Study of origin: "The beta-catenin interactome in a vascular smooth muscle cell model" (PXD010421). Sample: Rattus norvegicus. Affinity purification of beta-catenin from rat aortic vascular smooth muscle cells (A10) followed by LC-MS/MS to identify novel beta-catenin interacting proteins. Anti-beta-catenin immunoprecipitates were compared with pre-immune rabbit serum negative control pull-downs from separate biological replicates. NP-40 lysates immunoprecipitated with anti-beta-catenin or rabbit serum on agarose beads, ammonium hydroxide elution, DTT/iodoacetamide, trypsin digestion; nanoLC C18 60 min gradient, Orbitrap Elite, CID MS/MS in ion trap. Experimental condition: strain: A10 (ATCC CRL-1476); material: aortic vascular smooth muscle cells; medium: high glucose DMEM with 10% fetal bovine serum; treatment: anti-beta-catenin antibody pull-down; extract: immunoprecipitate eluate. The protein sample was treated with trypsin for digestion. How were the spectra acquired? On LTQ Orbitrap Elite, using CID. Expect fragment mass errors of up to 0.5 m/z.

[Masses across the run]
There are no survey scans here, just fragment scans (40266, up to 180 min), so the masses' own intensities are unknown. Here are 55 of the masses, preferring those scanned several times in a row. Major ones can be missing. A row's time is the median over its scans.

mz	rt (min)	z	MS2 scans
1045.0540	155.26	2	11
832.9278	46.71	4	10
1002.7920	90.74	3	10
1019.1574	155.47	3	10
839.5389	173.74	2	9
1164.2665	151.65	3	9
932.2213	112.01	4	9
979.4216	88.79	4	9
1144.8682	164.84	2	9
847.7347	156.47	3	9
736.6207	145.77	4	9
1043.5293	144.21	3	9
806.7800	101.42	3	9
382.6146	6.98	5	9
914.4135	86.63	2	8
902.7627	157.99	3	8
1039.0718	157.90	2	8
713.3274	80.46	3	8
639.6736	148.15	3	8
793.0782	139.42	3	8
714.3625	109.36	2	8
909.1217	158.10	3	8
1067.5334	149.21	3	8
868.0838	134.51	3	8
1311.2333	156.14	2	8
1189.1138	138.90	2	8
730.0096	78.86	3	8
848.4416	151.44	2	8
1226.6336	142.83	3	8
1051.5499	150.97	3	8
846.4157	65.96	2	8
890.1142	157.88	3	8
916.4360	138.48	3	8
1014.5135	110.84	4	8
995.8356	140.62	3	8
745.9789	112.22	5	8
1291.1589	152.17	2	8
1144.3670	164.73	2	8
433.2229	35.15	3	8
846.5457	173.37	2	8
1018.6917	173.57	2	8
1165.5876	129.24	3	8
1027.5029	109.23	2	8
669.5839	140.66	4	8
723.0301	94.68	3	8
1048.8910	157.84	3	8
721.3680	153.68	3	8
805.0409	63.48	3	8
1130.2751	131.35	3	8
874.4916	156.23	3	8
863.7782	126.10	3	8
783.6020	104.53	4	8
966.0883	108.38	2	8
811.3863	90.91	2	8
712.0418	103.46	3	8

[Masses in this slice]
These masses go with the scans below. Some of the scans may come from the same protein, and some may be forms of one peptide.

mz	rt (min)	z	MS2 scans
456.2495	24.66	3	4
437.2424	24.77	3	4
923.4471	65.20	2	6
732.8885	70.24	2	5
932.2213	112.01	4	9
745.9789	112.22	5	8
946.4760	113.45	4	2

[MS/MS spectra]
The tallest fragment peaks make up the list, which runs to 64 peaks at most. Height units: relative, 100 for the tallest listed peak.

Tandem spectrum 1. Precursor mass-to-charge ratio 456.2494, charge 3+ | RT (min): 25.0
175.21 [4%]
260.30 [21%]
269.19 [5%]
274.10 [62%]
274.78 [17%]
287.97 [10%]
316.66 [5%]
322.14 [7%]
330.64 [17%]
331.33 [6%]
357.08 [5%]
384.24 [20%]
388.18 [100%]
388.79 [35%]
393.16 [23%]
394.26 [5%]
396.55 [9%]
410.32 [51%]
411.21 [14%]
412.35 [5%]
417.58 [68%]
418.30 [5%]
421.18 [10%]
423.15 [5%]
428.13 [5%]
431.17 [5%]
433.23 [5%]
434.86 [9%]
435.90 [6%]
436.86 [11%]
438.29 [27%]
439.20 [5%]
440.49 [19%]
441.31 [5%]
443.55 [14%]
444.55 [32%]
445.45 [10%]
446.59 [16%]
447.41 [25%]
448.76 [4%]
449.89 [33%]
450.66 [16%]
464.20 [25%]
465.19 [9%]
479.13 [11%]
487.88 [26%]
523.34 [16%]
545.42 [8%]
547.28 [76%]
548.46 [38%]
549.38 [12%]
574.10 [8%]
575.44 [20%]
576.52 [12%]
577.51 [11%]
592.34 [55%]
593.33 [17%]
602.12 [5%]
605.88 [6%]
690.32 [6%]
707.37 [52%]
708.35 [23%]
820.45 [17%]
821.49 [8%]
Sequence: (+57.02)-RPVHLDQAAFR 65%
Source protein: 5'-3' exoribonuclease (Xrn2, A6K799), if the peptide is right
Peak labels: 175.21 [y1], 274.10 [b4 2+], 322.14 [y2], 330.64 [b5 2+], 388.18 [b6 2+], 393.16 [y3], 394.26 [y3 iso1], 410.32 [b3], 411.21 [b3 iso1], 464.20 [y4], 465.19 [y4 iso1], 487.88 [b8 2+], 523.34 [b9 2+], 547.28 [b4], 592.34 [y5], 593.33 [y5 iso1], 707.37 [y6], 708.35 [y6 iso1], 820.45 [y7], 821.49 [y7 iso1]

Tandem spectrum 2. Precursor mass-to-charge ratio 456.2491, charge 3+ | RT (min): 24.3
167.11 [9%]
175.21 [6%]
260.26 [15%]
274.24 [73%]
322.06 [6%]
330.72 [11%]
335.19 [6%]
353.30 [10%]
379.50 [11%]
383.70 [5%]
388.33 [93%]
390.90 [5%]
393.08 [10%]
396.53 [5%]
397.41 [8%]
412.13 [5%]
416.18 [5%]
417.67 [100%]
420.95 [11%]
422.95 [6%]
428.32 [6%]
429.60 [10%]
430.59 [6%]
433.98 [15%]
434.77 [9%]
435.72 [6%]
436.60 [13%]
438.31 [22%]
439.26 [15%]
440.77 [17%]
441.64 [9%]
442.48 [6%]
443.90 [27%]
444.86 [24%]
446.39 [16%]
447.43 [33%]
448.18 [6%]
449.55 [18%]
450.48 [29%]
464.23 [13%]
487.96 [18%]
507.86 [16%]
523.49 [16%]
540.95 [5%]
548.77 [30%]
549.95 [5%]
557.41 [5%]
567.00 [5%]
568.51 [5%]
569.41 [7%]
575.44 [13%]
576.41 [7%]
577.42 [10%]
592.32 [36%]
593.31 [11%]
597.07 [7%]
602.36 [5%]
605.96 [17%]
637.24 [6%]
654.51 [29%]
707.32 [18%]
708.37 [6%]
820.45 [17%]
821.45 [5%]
Sequence: RPVH(+57.02)LDQAAFR 85%
Source protein: 5'-3' exoribonuclease (Xrn2, A6K799)
Peak labels: 175.21 [y1], 274.24 [b4 2+], 330.72 [b5 2+], 335.19 [b3-H2O], 353.30 [b3], 388.33 [b6 2+], 393.08 [y3], 450.48 [precursor-H2O 3+], 464.23 [y4], 487.96 [b8 2+], 507.86 [y8 2+], 523.49 [b9 2+], 557.41 [y9 2+], 592.32 [y5], 593.31 [y5 iso1], 605.96 [y10 2+], 707.32 [y6], 708.37 [y6 iso1], 820.45 [y7], 821.45 [y7 iso1]

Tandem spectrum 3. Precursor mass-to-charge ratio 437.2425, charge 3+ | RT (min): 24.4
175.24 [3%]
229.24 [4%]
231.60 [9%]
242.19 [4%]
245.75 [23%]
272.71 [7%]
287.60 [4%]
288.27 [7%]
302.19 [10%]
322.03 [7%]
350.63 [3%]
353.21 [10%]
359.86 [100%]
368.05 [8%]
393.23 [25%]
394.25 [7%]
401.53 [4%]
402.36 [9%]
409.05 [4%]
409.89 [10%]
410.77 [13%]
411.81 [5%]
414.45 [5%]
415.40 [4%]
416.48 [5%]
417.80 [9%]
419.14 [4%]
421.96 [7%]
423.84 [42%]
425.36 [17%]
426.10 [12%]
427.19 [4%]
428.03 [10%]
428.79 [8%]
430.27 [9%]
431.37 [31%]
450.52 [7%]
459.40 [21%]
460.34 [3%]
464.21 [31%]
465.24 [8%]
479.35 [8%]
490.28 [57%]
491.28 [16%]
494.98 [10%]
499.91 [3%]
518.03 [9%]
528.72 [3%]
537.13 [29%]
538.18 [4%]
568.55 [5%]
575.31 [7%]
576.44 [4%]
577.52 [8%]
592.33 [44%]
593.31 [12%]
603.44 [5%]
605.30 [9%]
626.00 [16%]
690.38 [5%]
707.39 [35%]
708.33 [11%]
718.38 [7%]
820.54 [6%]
Against scan 2, this peptide measures about 57.02 Da lighter. Recurring here: scan 2's b3, y1, y3, y4, y5, y6 and y7. Shifted by that mass, divided by the ion's charge: scan 2's b4 2+ to 245.75, b5 2+ to 302.19, b6 2+ to 359.86, b8 2+ to 459.40, b9 2+ to 494.98.
Sequence: RPVHLDQAAFR 99%
Source protein: 5'-3' exoribonuclease (Xrn2, A6K799)
Peak labels: 175.24 [y1], 245.75 [b4 2+], 302.19 [b5 2+], 353.21 [b3], 359.86 [b6 2+], 393.23 [y3], 394.25 [y3 iso1], 410.77 [y7 2+], 423.84 [b7 2+], 431.37 [precursor-H2O 3+], 459.40 [b8 2+], 464.21 [y4], 465.24 [y4 iso1], 479.35 [y8 2+], 490.28 [b4], 491.28 [b4 iso1], 494.98 [b9 2+], 528.72 [y9 2+], 577.52 [y10 2+], 592.33 [y5], 593.31 [y5 iso1], 603.44 [b5], 707.39 [y6], 708.33 [y6 iso1], 718.38 [b6], 820.54 [y7]

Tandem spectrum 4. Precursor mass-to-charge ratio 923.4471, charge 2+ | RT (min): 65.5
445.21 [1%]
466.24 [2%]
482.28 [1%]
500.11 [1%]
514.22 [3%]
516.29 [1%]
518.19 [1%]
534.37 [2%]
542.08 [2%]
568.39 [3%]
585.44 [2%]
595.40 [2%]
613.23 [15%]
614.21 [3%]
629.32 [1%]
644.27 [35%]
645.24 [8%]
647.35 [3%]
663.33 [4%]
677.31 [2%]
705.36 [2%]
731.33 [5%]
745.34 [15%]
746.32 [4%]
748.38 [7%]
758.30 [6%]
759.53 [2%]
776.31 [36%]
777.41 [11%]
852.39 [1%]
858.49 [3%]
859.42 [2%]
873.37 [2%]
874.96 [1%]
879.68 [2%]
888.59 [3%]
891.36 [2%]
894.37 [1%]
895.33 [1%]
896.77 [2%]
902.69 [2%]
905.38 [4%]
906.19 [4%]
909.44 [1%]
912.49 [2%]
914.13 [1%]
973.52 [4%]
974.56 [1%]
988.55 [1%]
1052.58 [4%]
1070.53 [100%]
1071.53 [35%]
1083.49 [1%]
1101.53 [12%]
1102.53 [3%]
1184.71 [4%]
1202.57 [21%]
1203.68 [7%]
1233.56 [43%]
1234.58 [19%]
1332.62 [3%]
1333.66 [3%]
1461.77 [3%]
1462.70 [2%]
Sequence: AALEEVYPDLTPEENR 99%
Source protein: 5'-3' exoribonuclease (Xrn2, A6K799)
Peak labels: 514.22 [b5], 585.44 [a6], 613.23 [b6], 614.21 [b6 iso1], 644.27 [y5], 645.24 [y5 iso1], 731.33 [y12 2+], 745.34 [y6], 746.32 [y6 iso1], 748.38 [a7], 758.30 [b7-H2O], 776.31 [b7], 777.41 [b7 iso1], 858.49 [y7], 859.42 [y7 iso1], 873.37 [b8], 973.52 [y8], 974.56 [y8 iso1], 1052.58 [y9-H2O], 1070.53 [y9], 1071.53 [y9 iso1], 1101.53 [b10], 1102.53 [b10 iso1], 1184.71 [b11-H2O], 1202.57 [b11], 1203.68 [b11 iso1], 1233.56 [y10], 1234.58 [y10 iso1], 1332.62 [y11], 1461.77 [y12], 1462.70 [y12 iso1]

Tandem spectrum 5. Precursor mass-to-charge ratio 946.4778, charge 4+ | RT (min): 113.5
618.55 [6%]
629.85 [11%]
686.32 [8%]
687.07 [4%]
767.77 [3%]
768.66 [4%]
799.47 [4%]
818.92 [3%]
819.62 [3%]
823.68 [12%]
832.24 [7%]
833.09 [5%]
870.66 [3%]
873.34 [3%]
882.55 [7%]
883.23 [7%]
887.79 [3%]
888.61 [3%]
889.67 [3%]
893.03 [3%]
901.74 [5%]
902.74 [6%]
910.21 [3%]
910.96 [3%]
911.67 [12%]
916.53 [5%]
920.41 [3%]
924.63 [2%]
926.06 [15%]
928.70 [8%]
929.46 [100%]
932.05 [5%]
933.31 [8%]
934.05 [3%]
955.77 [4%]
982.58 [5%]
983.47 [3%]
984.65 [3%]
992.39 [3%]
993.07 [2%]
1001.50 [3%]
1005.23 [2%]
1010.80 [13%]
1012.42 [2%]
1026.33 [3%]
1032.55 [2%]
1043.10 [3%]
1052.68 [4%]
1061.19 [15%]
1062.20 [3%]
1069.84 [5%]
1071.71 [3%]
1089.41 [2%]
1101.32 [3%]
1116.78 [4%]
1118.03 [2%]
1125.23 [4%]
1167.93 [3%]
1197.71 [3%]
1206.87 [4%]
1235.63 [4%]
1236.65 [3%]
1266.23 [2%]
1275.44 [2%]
Sequence: (+57.02)-VHPLHDFILELYQTGSTEPVDVPPELC(+57.02)HGIQGK 10%; alternatively VHPLH(+57.02)DFILELYQTGSTEPVDVPPELC(+57.02)HGIQGK 10%; alternatively VH(+57.02)PLHDFILELYQTGSTEPVDVPPELC(+57.02)HGIQGK 10%
Same sequence; the site is what is uncertain.
Source protein: 5'-3' exoribonuclease (Xrn2, A6K799), if the peptide is right
Peak labels (first sequence): 629.85 [b10 2+], 799.47 [y7], 823.68 [y15 2+], 929.46 [y17-H2O 2+], 1010.80 [y19 2+], 1061.19 [y20 2+], 1235.63 [y11], 1236.65 [y11 iso1]

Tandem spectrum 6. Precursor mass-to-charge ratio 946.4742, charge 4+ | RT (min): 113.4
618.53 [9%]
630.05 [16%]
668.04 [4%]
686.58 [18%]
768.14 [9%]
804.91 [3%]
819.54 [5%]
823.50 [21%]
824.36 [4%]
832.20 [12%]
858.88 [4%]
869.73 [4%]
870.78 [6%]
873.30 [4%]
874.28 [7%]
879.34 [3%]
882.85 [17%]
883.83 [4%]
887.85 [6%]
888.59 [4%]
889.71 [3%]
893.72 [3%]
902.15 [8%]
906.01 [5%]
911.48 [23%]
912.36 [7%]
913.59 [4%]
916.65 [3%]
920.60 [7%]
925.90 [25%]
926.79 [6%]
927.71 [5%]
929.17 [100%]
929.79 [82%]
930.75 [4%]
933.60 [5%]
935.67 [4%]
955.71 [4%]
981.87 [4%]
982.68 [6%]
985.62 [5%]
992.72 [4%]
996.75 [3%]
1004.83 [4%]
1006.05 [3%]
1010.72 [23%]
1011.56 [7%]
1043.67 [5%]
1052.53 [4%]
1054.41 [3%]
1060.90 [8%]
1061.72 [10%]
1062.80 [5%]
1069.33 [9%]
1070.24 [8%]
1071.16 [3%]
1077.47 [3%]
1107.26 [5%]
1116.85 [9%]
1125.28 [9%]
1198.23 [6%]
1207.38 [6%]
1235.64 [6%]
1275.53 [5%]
Sequence: (+57.02)-VHPLHDFILELYQTGSTEPVDVPPELC(+57.02)HGIQGK 15%; alternatively VHPLH(+57.02)DFILELYQTGSTEPVDVPPELC(+57.02)HGIQGK 10%; alternatively VH(+57.02)PLHDFILELYQTGSTEPVDVPPELC(+57.02)HGIQGK 10%
Same sequence; the site is what is uncertain.
Source protein: 5'-3' exoribonuclease (Xrn2, A6K799), if the peptide is right
Peak labels (first sequence): 618.53 [y11 2+], 630.05 [b10 2+], 686.58 [b11 2+], 768.14 [b12 2+], 823.50 [y15 2+], 832.20 [b13 2+], 882.85 [b14 2+ or b23 3+], 1010.72 [y19 2+], 1069.33 [b18 2+], 1125.28 [y21 2+], 1235.64 [y11]

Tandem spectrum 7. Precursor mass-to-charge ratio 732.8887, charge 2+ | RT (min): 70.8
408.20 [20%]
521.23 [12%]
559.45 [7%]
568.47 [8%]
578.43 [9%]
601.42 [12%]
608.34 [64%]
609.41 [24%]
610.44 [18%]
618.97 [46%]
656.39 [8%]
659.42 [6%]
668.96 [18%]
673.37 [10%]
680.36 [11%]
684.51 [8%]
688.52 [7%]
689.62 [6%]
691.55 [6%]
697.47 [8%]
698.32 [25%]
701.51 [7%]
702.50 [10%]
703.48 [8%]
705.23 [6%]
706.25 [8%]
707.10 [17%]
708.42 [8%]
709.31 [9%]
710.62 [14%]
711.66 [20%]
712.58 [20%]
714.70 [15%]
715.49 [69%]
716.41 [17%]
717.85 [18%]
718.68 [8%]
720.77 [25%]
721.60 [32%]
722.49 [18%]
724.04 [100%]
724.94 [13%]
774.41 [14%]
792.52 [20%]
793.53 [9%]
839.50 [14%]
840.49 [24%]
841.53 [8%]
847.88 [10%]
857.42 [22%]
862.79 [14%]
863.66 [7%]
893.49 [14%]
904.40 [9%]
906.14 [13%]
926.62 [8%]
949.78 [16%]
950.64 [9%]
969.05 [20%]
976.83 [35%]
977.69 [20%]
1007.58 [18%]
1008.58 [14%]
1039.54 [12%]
Sequence: DLTQNTAISINFK 99%
Source protein: 5'-3' exoribonuclease (Xrn2, A6K799)
Peak labels: 408.20 [y3], 521.23 [y4], 559.45 [y10-H2O 2+], 568.47 [y10 2+], 608.34 [y5], 609.41 [y5 iso1], 618.97 [y11 2+], 673.37 [b6], 721.60 [y6], 722.49 [y6 iso1], 724.04 [precursor-H2O 2+], 792.52 [y7], 793.53 [y7 iso1], 839.50 [b8-H2O], 857.42 [b8], 893.49 [y8], 926.62 [b9-H2O], 1007.58 [y9], 1008.58 [y9 iso1], 1039.54 [b10-H2O]

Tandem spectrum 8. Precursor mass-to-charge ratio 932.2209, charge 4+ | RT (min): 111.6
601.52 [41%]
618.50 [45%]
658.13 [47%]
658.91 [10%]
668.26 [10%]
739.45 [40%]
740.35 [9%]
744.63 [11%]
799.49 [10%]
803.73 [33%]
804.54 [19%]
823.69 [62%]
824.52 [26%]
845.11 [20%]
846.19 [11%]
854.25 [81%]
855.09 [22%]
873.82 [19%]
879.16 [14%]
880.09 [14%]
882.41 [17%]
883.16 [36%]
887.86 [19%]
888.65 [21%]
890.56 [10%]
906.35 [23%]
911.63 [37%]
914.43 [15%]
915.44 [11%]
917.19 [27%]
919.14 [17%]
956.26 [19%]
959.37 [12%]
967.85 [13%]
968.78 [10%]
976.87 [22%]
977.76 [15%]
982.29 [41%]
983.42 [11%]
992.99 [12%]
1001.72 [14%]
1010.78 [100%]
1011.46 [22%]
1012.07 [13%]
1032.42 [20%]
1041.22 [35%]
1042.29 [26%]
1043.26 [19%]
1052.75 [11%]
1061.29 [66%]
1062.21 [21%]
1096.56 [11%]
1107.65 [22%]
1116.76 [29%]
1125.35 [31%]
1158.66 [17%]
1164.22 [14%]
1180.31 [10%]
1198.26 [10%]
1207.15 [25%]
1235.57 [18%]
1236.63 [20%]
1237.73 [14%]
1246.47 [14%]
Sequence: VHPLHDFILELYQTGSTEPVDVPPELC(+57.02)HGIQGK 90%
Source protein: 5'-3' exoribonuclease (Xrn2, A6K799)
Peak labels: 601.52 [b10 2+], 618.50 [y11 2+], 658.13 [b11 2+], 739.45 [b12 2+], 799.49 [y7], 803.73 [b13 2+], 823.69 [y15 2+], 854.25 [b14 2+], 882.41 [b15 2+], 887.86 [y16 2+], 959.37 [b8], 982.29 [y18 2+], 1010.78 [y19 2+], 1041.22 [b18 2+], 1061.29 [y20 2+], 1125.35 [y21 2+], 1235.57 [y11], 1246.47 [b22 2+]

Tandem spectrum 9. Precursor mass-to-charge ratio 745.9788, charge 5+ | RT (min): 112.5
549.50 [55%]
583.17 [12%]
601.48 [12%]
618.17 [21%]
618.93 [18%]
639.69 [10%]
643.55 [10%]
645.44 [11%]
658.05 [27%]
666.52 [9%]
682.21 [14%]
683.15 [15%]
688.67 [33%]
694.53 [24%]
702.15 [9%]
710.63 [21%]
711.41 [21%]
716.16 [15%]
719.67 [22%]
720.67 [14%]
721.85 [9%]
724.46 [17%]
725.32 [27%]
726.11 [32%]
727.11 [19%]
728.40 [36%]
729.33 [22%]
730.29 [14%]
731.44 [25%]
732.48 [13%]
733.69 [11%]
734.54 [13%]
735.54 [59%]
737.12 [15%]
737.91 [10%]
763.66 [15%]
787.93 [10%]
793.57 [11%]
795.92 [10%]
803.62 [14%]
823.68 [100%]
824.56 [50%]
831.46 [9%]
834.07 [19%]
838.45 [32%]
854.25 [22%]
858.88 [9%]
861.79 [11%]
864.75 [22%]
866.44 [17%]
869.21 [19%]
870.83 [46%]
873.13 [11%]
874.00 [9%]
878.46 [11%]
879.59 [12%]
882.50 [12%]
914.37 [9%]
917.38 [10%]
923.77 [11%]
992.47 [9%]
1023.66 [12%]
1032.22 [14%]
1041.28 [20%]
The same neutral mass as scan 8, at another charge. Recurring here: that scan's b10 2+, b11 2+, b13 2+ and y15 2+.
Sequence: VHPLHDFILELYQTGSTEPVDVPPELC(+57.02)HGIQGK 90%
Source protein: 5'-3' exoribonuclease (Xrn2, A6K799)
Peak labels: 601.48 [b10 2+], 658.05 [b11 2+], 803.62 [b13 2+], 823.68 [y15 2+], 1041.28 [b18 2+ or y9]

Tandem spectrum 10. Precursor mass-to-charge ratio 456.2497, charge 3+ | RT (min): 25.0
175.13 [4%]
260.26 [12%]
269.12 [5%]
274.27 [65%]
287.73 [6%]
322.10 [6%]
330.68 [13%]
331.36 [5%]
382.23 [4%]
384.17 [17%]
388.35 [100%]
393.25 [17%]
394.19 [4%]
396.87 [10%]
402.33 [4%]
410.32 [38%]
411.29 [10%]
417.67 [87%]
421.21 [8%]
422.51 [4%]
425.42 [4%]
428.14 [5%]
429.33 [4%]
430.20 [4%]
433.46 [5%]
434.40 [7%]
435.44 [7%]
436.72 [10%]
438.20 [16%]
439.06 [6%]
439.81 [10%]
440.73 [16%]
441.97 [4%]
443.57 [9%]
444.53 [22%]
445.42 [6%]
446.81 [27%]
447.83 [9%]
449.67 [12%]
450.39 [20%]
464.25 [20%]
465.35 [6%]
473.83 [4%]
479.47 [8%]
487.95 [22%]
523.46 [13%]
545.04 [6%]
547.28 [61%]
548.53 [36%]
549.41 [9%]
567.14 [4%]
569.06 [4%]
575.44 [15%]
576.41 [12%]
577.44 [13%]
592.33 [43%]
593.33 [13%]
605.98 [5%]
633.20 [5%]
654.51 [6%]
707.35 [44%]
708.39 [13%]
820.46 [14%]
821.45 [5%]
Same precursor as scan 2. A modification may sit on another residue here, which would move the fragments between the two sites. Recurring here: that scan's b8 2+, b9 2+, y1, y3, y4, y5, y6 and y7.
Sequence: (+57.02)-RPVHLDQAAFR 70%
Source protein: 5'-3' exoribonuclease (Xrn2, A6K799), if the peptide is right
Peak labels: 175.13 [y1], 274.27 [b4 2+], 322.10 [y2], 330.68 [b5 2+], 382.23 [a3], 388.35 [b6 2+], 393.25 [y3], 394.19 [y3 iso1], 410.32 [b3], 411.29 [b3 iso1], 450.39 [precursor-H2O 3+], 464.25 [y4], 465.35 [y4 iso1], 479.47 [y8 2+], 487.95 [b8 2+], 523.46 [b9 2+], 547.28 [b4], 577.44 [y10 2+], 592.33 [y5], 593.33 [y5 iso1], 707.35 [y6], 708.39 [y6 iso1], 820.46 [y7], 821.45 [y7 iso1]

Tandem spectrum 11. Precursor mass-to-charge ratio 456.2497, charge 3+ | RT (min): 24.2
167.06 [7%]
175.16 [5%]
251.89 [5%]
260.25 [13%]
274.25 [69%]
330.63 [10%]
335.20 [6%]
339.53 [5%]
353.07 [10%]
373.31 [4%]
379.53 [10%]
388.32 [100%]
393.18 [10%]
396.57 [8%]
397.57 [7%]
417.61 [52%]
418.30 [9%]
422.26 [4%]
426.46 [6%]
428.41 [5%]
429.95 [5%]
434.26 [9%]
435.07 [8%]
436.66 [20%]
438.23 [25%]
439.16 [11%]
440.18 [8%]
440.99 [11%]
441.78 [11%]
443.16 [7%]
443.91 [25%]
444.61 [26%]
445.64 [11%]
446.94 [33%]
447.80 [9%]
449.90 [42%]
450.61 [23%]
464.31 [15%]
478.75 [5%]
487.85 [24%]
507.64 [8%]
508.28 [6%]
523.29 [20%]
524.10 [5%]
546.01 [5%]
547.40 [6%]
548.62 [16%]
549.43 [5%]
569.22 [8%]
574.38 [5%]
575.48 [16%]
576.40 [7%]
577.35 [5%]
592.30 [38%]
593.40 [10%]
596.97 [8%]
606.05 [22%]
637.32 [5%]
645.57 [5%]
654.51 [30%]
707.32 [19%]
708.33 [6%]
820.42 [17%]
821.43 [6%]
The same precursor as scan 2 and at about the same time. Recurring here: that scan's y1, y3, y4, y5, y6, y7, y8 2+ and y10 2+.
Sequence: RPVH(+57.02)LDQAAFR 75%; alternatively (+57.02)-RPVHLDQAAFR 10%
Same sequence; the site is what is uncertain.
Source protein: 5'-3' exoribonuclease (Xrn2, A6K799)
Peak labels (first sequence): 175.16 [y1], 274.25 [b4 2+], 330.63 [b5 2+], 335.20 [b3-H2O], 353.07 [b3], 388.32 [b6 2+], 393.18 [y3], 450.61 [precursor-H2O 3+], 464.31 [y4], 487.85 [b8 2+], 507.64 [y8 2+], 523.29 [b9 2+], 547.40 [b4], 592.30 [y5], 593.40 [y5 iso1], 606.05 [y10 2+], 707.32 [y6], 708.33 [y6 iso1], 820.42 [y7], 821.43 [y7 iso1]

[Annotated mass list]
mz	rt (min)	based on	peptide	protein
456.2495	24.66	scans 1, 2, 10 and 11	RPVH(+57.02)LDQAAFR	Xrn2
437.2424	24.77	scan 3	RPVHLDQAAFR	Xrn2
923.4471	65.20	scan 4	AALEEVYPDLTPEENR	Xrn2
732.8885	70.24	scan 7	DLTQNTAISINFK	Xrn2
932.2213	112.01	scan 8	VHPLHDFILELYQTGSTEPVDVPPELC(+57.02)HGIQGK	Xrn2
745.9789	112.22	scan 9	VHPLHDFILELYQTGSTEPVDVPPELC(+57.02)HGIQGK	Xrn2
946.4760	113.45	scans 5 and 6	(+57.02)-VHPLHDFILELYQTGSTEPVDVPPELC(+57.02)HGIQGK (only a guess)	Xrn2, if the peptide is right

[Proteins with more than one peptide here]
- Scans 2, 3, 4, 7, 8, 9 and 11: 4 peptides of 5'-3' exoribonuclease (Xrn2, A6K799). These scans cover residues 660-675, 689-721, 744-756 and 806-816 of its 951 residues. Scans 1, 5, 6 and 10 may belong here too.